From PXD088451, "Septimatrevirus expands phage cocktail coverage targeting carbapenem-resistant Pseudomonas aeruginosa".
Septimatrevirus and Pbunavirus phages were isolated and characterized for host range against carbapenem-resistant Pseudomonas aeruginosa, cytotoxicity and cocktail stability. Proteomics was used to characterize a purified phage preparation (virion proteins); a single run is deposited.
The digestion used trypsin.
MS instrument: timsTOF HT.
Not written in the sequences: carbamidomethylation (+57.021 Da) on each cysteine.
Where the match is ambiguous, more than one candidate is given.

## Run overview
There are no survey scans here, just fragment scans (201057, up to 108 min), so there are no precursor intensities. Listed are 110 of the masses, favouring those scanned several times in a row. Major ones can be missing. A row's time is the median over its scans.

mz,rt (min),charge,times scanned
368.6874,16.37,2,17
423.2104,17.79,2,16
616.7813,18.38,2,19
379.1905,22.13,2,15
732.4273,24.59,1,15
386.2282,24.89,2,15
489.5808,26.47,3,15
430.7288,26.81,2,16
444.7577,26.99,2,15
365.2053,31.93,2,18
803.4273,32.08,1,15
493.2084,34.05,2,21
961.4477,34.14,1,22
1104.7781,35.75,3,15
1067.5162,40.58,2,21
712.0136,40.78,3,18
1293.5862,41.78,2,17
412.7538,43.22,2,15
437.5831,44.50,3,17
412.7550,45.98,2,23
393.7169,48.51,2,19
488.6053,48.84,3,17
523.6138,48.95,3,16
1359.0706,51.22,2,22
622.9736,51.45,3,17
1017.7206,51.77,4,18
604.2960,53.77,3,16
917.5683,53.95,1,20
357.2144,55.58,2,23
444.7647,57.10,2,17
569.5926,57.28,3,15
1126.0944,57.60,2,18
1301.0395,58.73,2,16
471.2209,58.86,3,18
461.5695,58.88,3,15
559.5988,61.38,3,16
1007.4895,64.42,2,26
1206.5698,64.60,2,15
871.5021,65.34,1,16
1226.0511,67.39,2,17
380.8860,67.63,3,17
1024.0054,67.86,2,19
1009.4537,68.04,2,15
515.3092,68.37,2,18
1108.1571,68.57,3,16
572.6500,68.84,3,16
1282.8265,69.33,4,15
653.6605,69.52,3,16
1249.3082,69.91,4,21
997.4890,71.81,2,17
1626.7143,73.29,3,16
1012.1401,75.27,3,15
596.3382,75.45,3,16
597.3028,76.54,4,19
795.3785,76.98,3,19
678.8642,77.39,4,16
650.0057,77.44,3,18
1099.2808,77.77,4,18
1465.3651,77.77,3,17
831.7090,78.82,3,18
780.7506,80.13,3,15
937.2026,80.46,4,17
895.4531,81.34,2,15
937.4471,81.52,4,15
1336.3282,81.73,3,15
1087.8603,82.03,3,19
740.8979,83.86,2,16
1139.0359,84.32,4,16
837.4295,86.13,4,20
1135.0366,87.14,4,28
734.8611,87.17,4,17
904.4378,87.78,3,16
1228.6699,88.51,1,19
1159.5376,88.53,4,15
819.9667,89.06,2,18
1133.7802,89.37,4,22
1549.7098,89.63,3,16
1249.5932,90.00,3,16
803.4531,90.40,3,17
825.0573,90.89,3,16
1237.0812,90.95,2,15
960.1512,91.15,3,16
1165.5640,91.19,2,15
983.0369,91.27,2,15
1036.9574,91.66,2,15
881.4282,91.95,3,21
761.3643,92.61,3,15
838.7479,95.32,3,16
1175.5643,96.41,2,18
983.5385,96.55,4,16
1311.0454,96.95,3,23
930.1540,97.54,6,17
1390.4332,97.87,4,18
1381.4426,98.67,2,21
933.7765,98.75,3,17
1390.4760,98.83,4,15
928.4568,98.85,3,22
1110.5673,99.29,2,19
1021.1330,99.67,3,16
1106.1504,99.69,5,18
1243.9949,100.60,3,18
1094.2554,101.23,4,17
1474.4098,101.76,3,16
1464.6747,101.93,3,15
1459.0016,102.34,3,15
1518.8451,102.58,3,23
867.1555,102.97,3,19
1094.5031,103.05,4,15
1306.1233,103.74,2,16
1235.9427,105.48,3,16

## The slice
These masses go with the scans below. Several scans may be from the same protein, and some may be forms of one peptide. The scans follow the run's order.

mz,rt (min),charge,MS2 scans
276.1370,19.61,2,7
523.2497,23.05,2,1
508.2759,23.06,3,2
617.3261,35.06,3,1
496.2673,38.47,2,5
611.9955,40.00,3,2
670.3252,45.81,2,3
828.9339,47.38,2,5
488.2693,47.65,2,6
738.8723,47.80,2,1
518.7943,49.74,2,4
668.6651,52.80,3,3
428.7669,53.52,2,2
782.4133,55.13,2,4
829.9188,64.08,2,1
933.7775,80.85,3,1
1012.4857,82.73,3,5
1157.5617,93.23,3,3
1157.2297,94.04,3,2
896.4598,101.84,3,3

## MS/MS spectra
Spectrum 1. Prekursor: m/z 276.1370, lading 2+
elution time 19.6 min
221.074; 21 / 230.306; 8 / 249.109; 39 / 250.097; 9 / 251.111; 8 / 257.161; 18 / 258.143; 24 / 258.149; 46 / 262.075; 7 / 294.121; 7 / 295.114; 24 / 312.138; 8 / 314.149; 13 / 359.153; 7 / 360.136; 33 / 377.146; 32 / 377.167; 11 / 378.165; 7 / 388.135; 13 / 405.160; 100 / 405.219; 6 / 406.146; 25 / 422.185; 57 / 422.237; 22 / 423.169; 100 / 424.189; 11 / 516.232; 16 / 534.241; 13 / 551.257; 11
ID: unidentified

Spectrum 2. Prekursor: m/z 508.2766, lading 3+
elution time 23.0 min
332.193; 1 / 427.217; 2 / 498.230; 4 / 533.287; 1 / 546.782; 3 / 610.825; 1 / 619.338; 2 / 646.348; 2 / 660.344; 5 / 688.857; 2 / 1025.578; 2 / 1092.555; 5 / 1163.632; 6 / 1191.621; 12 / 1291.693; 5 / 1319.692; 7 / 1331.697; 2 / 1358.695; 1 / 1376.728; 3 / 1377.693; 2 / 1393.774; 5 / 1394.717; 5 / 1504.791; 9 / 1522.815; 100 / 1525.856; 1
ID: ERPDAQRPAAVQGK
Confidence: 0.99
Ions assigned:
parent 1522.815
b11 1191.621
b12 1319.692
a11 1163.632
b12(2+) 660.344
y13 1393.774
b10 1092.555
a12 1291.693
b4 498.230
b10(2+) 546.782
y10 1025.578
y12(2+) 619.338
b13(2+) 688.857
b7(2+) 427.217
b13-H2O 1358.695
y3 332.193
y12-NH3(2+) 610.825

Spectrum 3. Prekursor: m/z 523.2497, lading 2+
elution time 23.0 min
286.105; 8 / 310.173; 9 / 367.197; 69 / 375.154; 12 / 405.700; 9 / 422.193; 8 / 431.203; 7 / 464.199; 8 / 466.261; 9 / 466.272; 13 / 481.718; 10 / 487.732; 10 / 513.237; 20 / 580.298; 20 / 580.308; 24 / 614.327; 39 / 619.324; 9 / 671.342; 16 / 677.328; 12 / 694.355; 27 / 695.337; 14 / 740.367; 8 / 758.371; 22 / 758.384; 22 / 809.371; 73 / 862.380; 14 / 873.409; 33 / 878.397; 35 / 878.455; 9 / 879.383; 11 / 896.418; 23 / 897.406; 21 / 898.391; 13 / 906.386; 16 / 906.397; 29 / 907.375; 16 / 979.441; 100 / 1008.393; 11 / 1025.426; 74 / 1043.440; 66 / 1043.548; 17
ID: ATDSGPVADGR
Confidence: 0.90
Ions assigned:
y6 614.327
y9 873.409
y8 758.384
y7 671.342
b4 375.154
y10(2+) 487.732
y8-H2O 740.367
Probable second peptide in the scan: M[Oxidation]SDNNVGYK (2+, m/z 522.23): y3 367.197, y5 580.308, y6 694.355, y8 896.418

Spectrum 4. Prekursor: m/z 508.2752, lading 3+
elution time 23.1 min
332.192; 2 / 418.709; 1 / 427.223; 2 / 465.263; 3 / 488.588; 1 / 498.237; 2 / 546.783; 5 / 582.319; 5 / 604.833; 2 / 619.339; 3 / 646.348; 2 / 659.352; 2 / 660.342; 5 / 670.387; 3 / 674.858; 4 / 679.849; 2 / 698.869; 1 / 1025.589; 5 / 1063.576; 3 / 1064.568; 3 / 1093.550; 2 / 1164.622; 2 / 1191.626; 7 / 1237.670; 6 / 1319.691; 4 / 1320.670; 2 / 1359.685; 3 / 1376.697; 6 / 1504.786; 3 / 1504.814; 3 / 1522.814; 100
The same precursor as scan 2 and at about the same time. Recurring here: that scan's b7(2+), b10(2+), b11, b12, b12(2+), y3, y10 and y12(2+).
ID: ERPDAQRPAAVQGK
Confidence: 0.99
Ions assigned:
parent 1522.814
b11 1191.626
y12 1237.670
b13 1376.697
y10 1025.589
b10(2+) 546.783
b12(2+) 660.342
b12 1319.691
y12(2+) 619.339
b13-NH3 1359.685
y7 670.387
y13(3+) 465.263
b4 498.237
b13-H2O(2+) 679.849
b7(2+) 427.223
y3 332.192
b7-NH3(2+) 418.709

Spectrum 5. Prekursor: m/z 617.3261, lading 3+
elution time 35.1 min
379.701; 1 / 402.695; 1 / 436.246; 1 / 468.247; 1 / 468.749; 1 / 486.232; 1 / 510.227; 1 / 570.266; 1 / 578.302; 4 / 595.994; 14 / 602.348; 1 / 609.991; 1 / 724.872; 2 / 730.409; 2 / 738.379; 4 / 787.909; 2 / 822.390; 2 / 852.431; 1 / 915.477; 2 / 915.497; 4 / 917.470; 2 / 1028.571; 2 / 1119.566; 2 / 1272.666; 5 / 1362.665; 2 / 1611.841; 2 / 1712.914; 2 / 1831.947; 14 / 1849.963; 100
ID: HTKPNPM[Oxidation]LGQQGGIVEK
Confidence: 0.99
Ions assigned:
parent 1849.963
parent-CH4SO(3+) 595.994
y12 1272.666
y9 915.497
b5 578.302
b14(2+) 738.379
y16 1712.914
y7 730.409
y10 1028.571
y15 1611.841
b8-H2O 917.470
b15(2+) 787.909
b13 1362.665
b7 822.390
b7-H2O(2+) 402.695
b8(2+)+i 468.749
y6 602.348
b8(2+) 468.247
b16(2+) 852.431

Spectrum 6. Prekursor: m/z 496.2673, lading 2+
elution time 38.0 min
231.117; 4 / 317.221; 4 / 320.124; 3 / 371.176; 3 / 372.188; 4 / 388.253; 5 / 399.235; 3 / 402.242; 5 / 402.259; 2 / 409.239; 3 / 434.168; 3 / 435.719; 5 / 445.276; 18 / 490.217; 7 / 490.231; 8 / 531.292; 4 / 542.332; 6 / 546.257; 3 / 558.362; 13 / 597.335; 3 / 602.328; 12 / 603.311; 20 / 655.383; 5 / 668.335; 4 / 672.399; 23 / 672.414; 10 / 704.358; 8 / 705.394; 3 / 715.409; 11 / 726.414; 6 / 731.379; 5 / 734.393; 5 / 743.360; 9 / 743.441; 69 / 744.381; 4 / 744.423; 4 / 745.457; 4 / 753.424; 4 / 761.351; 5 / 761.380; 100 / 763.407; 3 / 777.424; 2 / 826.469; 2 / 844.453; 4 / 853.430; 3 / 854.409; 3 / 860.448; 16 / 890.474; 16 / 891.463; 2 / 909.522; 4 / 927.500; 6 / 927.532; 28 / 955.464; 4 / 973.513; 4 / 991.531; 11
ID: TM[Oxidation]ANIGAGLK
Confidence: 0.99
Ions assigned:
y8 743.441
y7 672.399
y5 445.276
y9 890.474
y6 558.362
y8-NH3 726.414
y7-NH3 655.383
y4 388.253
b8-CH4SO 668.335
y3 317.221
b3 320.124
b4 434.168

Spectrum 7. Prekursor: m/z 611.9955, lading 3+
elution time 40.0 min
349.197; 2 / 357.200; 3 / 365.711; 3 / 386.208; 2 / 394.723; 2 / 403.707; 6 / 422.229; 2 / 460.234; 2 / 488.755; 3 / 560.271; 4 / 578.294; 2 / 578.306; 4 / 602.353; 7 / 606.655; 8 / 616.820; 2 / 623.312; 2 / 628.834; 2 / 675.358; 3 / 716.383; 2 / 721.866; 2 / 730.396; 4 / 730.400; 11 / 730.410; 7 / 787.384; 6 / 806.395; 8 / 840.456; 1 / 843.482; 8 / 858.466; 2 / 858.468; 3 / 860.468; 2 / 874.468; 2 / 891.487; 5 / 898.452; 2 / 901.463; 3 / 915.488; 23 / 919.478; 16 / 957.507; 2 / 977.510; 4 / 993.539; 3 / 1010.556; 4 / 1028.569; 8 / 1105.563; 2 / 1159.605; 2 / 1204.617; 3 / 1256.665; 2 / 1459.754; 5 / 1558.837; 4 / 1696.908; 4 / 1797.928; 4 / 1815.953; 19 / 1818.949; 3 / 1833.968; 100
Compared with scan 5, this peptide measures about 15.99 Da lighter. Shared peaks include scan 5's b5, y6, y7, y9 and y10. Shifted by that mass: scan 5's b7 to 806.395, y12 to 1256.665, y16 to 1696.908.
ID: HTKPNPMLGQQGGIVEK
Confidence: 0.99
Ions assigned:
parent 1833.968
y9 915.488
b8 919.478
b7 806.395
y10 1028.569
y6 602.353
y7 730.410
b7(2+) 403.707
b14 1459.754
a8 891.487
b5 578.306
y10-H2O 1010.556
y16 1696.908
b15 1558.837
y7-NH3(2+) 357.200
b8-H2O 901.463
y7(2+) 365.711
b9(2+) 488.755
y8 858.468
b6 675.358
b3-H2O 349.197
y12(2+) 628.834
y11 1159.605
y9-NH3 898.452
b11(2+) 616.820
y12 1256.665
b14-NH3(2+) 721.866
y8-H2O 840.456

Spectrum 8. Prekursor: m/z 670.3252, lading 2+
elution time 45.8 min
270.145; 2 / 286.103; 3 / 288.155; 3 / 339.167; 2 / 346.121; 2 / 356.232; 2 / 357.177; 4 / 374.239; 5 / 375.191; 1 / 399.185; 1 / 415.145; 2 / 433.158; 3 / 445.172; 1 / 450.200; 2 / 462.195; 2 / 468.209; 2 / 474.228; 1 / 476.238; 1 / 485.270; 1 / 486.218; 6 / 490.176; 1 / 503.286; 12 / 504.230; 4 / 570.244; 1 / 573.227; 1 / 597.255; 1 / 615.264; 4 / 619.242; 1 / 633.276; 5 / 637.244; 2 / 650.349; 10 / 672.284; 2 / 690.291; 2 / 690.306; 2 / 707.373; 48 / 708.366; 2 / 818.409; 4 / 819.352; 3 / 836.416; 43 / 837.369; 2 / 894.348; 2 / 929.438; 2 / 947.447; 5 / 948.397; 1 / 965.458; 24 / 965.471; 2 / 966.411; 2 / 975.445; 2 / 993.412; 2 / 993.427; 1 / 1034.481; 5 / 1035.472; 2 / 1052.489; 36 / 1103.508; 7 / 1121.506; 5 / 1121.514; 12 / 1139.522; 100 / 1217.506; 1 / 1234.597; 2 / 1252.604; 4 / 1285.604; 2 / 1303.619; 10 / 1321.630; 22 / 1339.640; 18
ID: SLSSEEGFEQVK
Confidence: 0.99
Ions assigned:
y10 1139.522
y6 707.373
y7 836.416
y9 1052.489
y8 965.458
parent 1339.640
y10-H2O 1121.514
y4 503.286
y5 650.349
b5-H2O 486.218
y3 374.239
y9-H2O 1034.481
y8-H2O 947.447
b6 633.276
b4-H2O 357.177
b6-H2O 615.264
y7-H2O 818.409
b5 504.230
y11 1252.604
b3 288.155
int(SSEE) 433.158
b8-H2O 819.352
b9 966.411
y11-H2O 1234.597
b3-H2O 270.145
y9-NH3 1035.472
b7-H2O 672.284
y3-H2O 356.232
b7 690.291
int(GFEQ) 462.195
b8 837.369
a5 476.238
y4-H2O 485.270
b9-H2O 948.397
y8-H2O(2+) 474.228
b4 375.191

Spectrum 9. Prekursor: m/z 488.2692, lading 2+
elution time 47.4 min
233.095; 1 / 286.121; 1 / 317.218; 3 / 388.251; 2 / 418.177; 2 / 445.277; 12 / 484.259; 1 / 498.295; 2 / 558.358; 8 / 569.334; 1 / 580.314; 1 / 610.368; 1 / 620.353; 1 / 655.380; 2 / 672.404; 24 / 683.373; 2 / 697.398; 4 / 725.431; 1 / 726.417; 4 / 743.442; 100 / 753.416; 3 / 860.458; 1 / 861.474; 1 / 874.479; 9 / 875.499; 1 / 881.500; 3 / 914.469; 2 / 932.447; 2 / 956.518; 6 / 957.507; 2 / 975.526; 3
Relative to scan 6, the neutral mass is about 16.00 Da lighter. Shared peaks include scan 6's y3, y4, y5, y6, y7 and y8. Moved by the same mass: that scan's b4 to 418.177, y9 to 874.479.
ID: TMANIGAGLK
Confidence: 0.99
Ions assigned:
y8 743.442
y7 672.404
y5 445.277
y9 874.479
y6 558.358
y8-NH3 726.417
parent 975.526
y3 317.218
y4 388.251
b4 418.177
y7-NH3 655.380
b2 233.095
b3-H2O 286.121

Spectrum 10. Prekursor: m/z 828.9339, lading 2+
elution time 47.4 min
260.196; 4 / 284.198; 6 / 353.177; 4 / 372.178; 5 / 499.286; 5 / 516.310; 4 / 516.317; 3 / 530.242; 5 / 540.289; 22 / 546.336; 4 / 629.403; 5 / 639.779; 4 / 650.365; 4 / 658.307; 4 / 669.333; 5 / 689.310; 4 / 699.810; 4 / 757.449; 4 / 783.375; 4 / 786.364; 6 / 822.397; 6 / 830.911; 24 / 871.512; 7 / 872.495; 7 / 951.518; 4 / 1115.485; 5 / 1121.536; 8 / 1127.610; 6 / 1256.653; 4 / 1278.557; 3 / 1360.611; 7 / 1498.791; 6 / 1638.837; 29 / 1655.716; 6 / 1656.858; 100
ID: GTLEEQQNQIQQLK
Confidence: 0.99
Ions assigned:
parent 1656.858
y7 871.512
y12 1498.791
b7 786.364
y9 1127.610
y5 629.403
b5 530.242
y4-NH3 499.286
b6 658.307
y10 1256.653
y6 757.449
y2 260.196
y4 516.317

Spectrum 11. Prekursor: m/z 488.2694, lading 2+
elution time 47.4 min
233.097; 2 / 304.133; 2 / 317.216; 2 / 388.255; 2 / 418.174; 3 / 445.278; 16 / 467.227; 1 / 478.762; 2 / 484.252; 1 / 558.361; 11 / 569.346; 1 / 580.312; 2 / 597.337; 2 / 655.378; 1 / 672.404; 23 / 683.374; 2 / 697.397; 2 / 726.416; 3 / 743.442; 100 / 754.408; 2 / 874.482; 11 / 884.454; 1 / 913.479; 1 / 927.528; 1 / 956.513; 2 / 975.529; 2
The same precursor as scan 9 and at about the same time. Recurring here: scan 9's b4, y3, y4, y5, y6, y7, y8 and y9.
ID: TMANIGAGLK
Confidence: 0.99
Ions assigned:
y8 743.442
y7 672.404
y5 445.278
y9 874.482
y6 558.361
y8-NH3 726.416
b4 418.174
parent 975.529
y3 317.216
y4 388.255
b3 304.133
b2 233.097
y7-NH3 655.378

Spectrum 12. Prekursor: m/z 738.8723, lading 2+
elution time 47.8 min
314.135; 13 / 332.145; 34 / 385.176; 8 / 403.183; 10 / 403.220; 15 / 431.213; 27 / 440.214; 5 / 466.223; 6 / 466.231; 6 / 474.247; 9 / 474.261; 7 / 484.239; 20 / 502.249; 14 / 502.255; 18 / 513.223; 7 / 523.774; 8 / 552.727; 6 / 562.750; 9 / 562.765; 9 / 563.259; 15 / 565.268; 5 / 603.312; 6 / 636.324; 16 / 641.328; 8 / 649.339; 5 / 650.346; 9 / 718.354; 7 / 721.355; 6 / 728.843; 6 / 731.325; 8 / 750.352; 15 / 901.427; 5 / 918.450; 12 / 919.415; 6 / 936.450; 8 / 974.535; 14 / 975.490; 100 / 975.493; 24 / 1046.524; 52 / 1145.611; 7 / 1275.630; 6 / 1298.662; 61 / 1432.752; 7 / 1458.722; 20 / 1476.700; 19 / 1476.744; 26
ID: TTEVAPFQDNQVK
Confidence: 0.90
Ions assigned:
y8 975.490
y9 1046.524
b3 332.145
b4 431.213
b5-H2O 484.239
a4 403.220
b5 502.249
b3-H2O 314.135
y9(2+) 523.774
y10 1145.611
y5 603.312

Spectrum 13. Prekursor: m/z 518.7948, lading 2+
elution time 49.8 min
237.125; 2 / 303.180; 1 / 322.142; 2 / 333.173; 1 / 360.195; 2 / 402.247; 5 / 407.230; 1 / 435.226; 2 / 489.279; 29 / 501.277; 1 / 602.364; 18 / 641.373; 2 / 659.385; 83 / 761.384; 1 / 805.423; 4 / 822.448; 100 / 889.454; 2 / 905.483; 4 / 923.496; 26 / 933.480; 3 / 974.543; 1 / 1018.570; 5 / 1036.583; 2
ID: LTYGLSVQR
Confidence: 0.99
Ions assigned:
y7 822.448
y6 659.385
y4 489.279
y8 923.496
y5 602.364
y3 402.247
y8-H2O 905.483
y7-NH3 805.423
b4 435.226
b3-H2O 360.195
y6-H2O 641.373
parent 1036.583
int(TYG) 322.142
y2 303.180
a4 407.230

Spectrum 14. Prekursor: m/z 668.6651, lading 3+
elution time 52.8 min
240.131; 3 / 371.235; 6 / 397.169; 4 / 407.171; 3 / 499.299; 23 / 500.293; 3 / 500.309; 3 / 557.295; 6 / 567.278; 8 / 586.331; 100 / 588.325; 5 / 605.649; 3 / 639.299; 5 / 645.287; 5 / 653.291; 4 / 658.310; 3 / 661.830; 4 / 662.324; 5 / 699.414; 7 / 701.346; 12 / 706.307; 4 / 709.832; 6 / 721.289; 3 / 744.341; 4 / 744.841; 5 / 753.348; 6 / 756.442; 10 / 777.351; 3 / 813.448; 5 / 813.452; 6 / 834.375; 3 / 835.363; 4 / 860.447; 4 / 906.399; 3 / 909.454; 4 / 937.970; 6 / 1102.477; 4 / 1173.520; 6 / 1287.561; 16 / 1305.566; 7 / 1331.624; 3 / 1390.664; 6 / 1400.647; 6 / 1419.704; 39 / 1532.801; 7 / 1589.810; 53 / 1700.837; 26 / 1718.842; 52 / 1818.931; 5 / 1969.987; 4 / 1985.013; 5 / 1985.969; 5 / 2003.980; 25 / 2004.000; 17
ID: EGVEGLPHGDEAGGLSGAPVR
Confidence: 0.99
Ions assigned:
y6 586.331
y17 1589.810
y18 1718.842
y15 1419.704
y18-H2O 1700.837
parent 2003.980
y5 499.299
b14-H2O 1287.561
y15-H2O(2+) 701.346
y8 756.442
b6-H2O 567.278
y7 699.414
y16 1532.801
b14 1305.566
b15-H2O 1400.647
y20(2+) 937.970
y3 371.235
b16(2+) 753.348
b15(2+) 709.832
b12-H2O 1173.520
y9 813.452
b16-H2O(2+)+i 744.841
y19(2+) 909.454
b11-H2O 1102.477
b16-H2O(2+) 744.341
b4-H2O 397.169
y14(2+) 661.830
b14(2+) 653.291
int(PHGD) 407.171

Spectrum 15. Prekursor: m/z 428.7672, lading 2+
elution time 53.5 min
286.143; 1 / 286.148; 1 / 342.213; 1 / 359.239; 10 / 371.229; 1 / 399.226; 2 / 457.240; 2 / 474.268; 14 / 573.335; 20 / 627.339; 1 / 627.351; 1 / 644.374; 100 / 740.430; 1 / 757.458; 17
ID: VLAVDLAR
Confidence: 0.99
Ions assigned:
y6 644.374
y5 573.335
y7 757.458
y4 474.268
y3 359.239
int(LAVD) 399.226
y4-NH3 457.240
y6-NH3 627.351
y3-NH3 342.213
y7-NH3 740.430

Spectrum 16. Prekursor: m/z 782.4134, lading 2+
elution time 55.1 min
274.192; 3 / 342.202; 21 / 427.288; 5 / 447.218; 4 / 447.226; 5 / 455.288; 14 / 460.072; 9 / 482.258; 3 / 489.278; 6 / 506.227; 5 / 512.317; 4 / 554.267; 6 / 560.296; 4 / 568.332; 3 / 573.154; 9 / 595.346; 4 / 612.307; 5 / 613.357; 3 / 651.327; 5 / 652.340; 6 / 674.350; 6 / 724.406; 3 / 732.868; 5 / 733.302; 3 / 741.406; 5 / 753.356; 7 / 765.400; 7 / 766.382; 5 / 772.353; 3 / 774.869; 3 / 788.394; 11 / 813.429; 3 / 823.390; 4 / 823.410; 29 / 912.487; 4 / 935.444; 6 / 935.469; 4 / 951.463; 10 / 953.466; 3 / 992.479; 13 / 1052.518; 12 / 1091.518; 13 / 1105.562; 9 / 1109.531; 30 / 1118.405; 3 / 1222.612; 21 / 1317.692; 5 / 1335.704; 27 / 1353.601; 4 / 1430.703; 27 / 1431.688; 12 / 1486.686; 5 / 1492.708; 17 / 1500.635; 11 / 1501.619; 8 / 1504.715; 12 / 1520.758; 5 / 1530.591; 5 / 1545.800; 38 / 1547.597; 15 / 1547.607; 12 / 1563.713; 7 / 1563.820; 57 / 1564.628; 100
ID: VELLGTQGNYSQVR
Confidence: 0.99
Ions assigned:
parent 1563.820
y10 1109.531
y7 823.410
y12 1335.704
y11 1222.612
b3 342.202
b4 455.288
y10-H2O 1091.518
y9 1052.518
y8 951.463
y4 489.278
y5 652.340
b7 741.406
y13(2+) 732.868
y12-H2O 1317.692
y6 766.382
b5 512.317
b9 912.487
b6-H2O 595.346
b6 613.357
y2 274.192

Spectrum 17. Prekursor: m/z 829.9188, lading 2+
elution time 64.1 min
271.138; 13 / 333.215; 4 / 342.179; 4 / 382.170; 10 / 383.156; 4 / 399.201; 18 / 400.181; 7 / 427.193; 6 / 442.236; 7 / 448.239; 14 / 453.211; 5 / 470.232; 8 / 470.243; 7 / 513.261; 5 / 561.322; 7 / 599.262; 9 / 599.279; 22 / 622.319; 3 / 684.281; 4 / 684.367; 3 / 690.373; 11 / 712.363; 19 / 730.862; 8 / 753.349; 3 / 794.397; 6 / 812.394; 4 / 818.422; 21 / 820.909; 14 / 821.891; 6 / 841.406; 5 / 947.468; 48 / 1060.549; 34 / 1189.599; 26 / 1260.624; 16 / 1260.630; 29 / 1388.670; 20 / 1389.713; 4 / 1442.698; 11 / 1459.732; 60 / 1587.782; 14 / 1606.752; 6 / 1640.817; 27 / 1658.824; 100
ID: unassigned

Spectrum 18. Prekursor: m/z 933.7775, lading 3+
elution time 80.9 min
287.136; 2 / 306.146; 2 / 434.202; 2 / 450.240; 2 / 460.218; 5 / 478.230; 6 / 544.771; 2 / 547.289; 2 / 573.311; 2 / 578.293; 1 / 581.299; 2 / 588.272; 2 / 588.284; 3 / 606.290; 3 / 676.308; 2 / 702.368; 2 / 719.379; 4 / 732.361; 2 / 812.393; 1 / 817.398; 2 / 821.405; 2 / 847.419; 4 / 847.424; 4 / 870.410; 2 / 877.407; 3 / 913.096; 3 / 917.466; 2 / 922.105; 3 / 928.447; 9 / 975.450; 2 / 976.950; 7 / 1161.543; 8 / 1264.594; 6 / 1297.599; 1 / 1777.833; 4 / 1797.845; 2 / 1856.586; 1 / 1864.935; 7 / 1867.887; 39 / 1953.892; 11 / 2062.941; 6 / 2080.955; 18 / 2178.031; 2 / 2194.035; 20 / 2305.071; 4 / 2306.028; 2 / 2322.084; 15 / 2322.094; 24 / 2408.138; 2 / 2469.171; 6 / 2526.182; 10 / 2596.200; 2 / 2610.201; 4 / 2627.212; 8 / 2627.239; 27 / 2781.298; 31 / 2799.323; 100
ID: TATGFQLQSSEFEGLDLEAGHFTEGK
Confidence: 0.99
Ions assigned:
parent 2799.323
y24 2627.239
y20 2194.035
y19 2080.955
y21 2322.084
b18 1953.892
y23 2526.182
y21(2+) 1161.543
y18(2+) 976.950
y19-H2O 2062.941
b5 478.230
y22 2469.171
b5-H2O 460.218
y21-NH3 2305.071
b8 847.424
y24-NH3 2610.201
b7 719.379
b6 606.290
int(TGFQ) 434.202
int(TGF) 306.146
b24 2596.200
y10(2+) 544.771
b6-H2O 588.272
y5 581.299
y9 975.450
a6 578.293
b12 1297.599

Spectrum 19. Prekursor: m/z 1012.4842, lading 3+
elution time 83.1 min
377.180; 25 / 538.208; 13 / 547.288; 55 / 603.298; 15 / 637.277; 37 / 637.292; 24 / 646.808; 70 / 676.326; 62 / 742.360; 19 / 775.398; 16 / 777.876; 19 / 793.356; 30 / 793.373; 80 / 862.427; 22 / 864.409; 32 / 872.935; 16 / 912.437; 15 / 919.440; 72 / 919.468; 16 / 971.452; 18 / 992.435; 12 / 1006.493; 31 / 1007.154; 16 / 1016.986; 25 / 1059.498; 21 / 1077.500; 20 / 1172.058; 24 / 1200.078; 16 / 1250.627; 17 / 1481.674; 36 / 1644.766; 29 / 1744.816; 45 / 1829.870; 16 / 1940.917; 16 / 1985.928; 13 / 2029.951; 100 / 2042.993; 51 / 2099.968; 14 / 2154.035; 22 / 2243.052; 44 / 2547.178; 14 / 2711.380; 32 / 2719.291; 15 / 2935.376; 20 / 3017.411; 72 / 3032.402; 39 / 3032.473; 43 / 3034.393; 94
ID: EASSYVGVAEGFGNIYVSQASGSVEGLDSR
Confidence: 0.99
Ions assigned:
b20 2029.951
b8 793.373
y9 919.440
y13(2+) 646.808
y6 676.326
y5 547.288
y20 2042.993
y22 2243.052
b6 637.277
b15 1481.674
b9 864.409
y10 1006.493
b16 1644.766
y3 377.180
y21-H2O 2154.035
y8 862.427
y11-H2O 1059.498
y11 1077.500
y15(2+) 777.876
y7 775.398
y24(2+) 1200.078
b19-H2O 1940.917
y12(2+) 603.298
b21-NH3 2099.968
y19 1985.928
b5 538.208

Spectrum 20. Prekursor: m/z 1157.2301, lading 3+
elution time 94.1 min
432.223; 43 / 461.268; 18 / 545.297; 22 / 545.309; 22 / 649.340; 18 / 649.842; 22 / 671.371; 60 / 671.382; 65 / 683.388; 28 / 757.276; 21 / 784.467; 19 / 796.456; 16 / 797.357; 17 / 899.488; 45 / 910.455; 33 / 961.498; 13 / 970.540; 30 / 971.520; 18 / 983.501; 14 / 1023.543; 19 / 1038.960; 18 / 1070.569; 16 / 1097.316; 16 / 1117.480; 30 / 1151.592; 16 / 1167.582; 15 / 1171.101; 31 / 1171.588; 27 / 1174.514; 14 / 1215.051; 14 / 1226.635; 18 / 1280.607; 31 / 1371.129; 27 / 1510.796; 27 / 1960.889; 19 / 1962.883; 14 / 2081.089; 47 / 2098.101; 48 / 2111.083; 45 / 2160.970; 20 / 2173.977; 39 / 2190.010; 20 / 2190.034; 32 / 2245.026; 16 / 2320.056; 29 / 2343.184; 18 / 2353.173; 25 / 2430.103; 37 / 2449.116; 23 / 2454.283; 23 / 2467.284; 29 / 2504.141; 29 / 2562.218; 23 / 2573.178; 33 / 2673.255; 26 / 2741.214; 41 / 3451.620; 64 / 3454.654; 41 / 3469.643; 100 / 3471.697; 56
ID: DEQPDLVLLQEIDDGSSATDDQDQLALIQER
Confidence: 0.90
Ions assigned:
parent 3469.643
y3 432.223
b25 2741.214
y22-NH3 2430.103
b8 910.455
y23(2+) 1280.607
y24 2673.255
y4 545.309
y20 2190.010
b9 1023.543
y19(2+) 1038.960
b7 797.357
b10 1151.592
y22-H2O(2+) 1215.051

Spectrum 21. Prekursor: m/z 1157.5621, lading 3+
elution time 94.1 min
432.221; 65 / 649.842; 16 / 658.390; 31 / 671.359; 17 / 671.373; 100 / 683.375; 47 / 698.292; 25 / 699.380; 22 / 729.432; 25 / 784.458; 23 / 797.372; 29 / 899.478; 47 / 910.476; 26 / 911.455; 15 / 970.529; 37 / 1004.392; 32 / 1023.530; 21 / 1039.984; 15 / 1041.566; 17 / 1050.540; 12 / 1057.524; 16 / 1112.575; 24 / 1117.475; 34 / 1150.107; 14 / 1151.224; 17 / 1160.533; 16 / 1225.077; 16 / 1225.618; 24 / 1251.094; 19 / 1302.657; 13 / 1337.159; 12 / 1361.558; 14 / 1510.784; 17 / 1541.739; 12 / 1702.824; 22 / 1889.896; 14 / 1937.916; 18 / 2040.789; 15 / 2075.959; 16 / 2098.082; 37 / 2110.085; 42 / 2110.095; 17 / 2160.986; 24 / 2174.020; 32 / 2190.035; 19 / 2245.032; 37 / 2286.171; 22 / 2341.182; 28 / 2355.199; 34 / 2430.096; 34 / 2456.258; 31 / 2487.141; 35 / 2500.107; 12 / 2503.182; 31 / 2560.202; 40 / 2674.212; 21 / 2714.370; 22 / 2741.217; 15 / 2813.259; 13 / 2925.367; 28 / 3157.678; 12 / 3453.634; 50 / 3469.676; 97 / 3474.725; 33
ID: DEQPDLVLLQEIDDGSSATDDQDQLALIQER with an M+1 precursor
Confidence: 0.85
Competing matches: anything else (0.15)
Ions assigned:
y3 432.221
y23 2560.202
y22-NH3 2430.096
y5 658.390
b7 797.372
b27 2925.367
b6 698.292
y6 729.432
y15 1702.824
b9 1023.530
y20 2190.035
parent-H2O(3+) 1151.224
b25 2741.217
y24(2+) 1337.159
b23 2500.107

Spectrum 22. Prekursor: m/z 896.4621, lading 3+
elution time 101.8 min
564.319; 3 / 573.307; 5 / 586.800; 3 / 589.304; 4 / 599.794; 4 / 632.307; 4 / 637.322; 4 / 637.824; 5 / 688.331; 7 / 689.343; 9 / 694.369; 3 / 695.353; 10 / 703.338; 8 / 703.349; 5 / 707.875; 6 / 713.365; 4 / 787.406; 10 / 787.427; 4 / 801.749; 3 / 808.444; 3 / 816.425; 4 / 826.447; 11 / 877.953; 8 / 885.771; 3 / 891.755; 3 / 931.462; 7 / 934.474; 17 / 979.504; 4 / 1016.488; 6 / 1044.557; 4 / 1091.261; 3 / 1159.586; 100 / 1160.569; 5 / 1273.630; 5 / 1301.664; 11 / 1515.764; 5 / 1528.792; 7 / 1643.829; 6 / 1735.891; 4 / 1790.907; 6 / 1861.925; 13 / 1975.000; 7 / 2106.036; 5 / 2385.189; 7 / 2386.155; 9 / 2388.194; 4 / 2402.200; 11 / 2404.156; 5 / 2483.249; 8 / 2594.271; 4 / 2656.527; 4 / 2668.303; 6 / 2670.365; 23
ID: VSVPQAMLAFQELNPGAFVDGNINR
Confidence: 0.99
Ions assigned:
y11 1159.586
y8 934.474
y17 1861.925
b12 1301.664
b8 826.447
y22 2402.200
y7 787.406
b7-H2O 695.353
y23-H2O 2483.249
y22-NH3 2385.189
y6 688.331
y17(2+) 931.462
y18 1975.000
b14 1528.792
y15 1643.829
y16 1790.907
y12(2+)+i 637.824
y19 2106.036
y14 1515.764
y12 1273.630
y5 573.307
y12(2+) 637.322
b7 713.365
b17-H2O 1735.891
y18-NH3(2+) 979.504
b10 1044.557
b6-H2O 564.319
b8-H2O 808.444

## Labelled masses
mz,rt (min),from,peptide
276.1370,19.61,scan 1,not assigned
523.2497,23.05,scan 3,ATDSGPVADGR
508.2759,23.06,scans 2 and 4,ERPDAQRPAAVQGK
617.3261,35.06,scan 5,HTKPNPM[Oxidation]LGQQGGIVEK
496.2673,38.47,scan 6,TM[Oxidation]ANIGAGLK
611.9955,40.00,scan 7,HTKPNPMLGQQGGIVEK
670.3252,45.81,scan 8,SLSSEEGFEQVK
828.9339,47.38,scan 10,GTLEEQQNQIQQLK
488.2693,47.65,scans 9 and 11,TMANIGAGLK
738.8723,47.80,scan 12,TTEVAPFQDNQVK
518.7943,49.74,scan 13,LTYGLSVQR
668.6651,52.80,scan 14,EGVEGLPHGDEAGGLSGAPVR
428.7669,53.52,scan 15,VLAVDLAR
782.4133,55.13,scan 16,VELLGTQGNYSQVR
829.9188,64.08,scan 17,not assigned
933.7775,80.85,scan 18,TATGFQLQSSEFEGLDLEAGHFTEGK
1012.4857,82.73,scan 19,EASSYVGVAEGFGNIYVSQASGSVEGLDSR
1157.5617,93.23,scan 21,DEQPDLVLLQEIDDGSSATDDQDQLALIQER with an M+1 precursor
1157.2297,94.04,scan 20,DEQPDLVLLQEIDDGSSATDDQDQLALIQER
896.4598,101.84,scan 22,VSVPQAMLAFQELNPGAFVDGNINR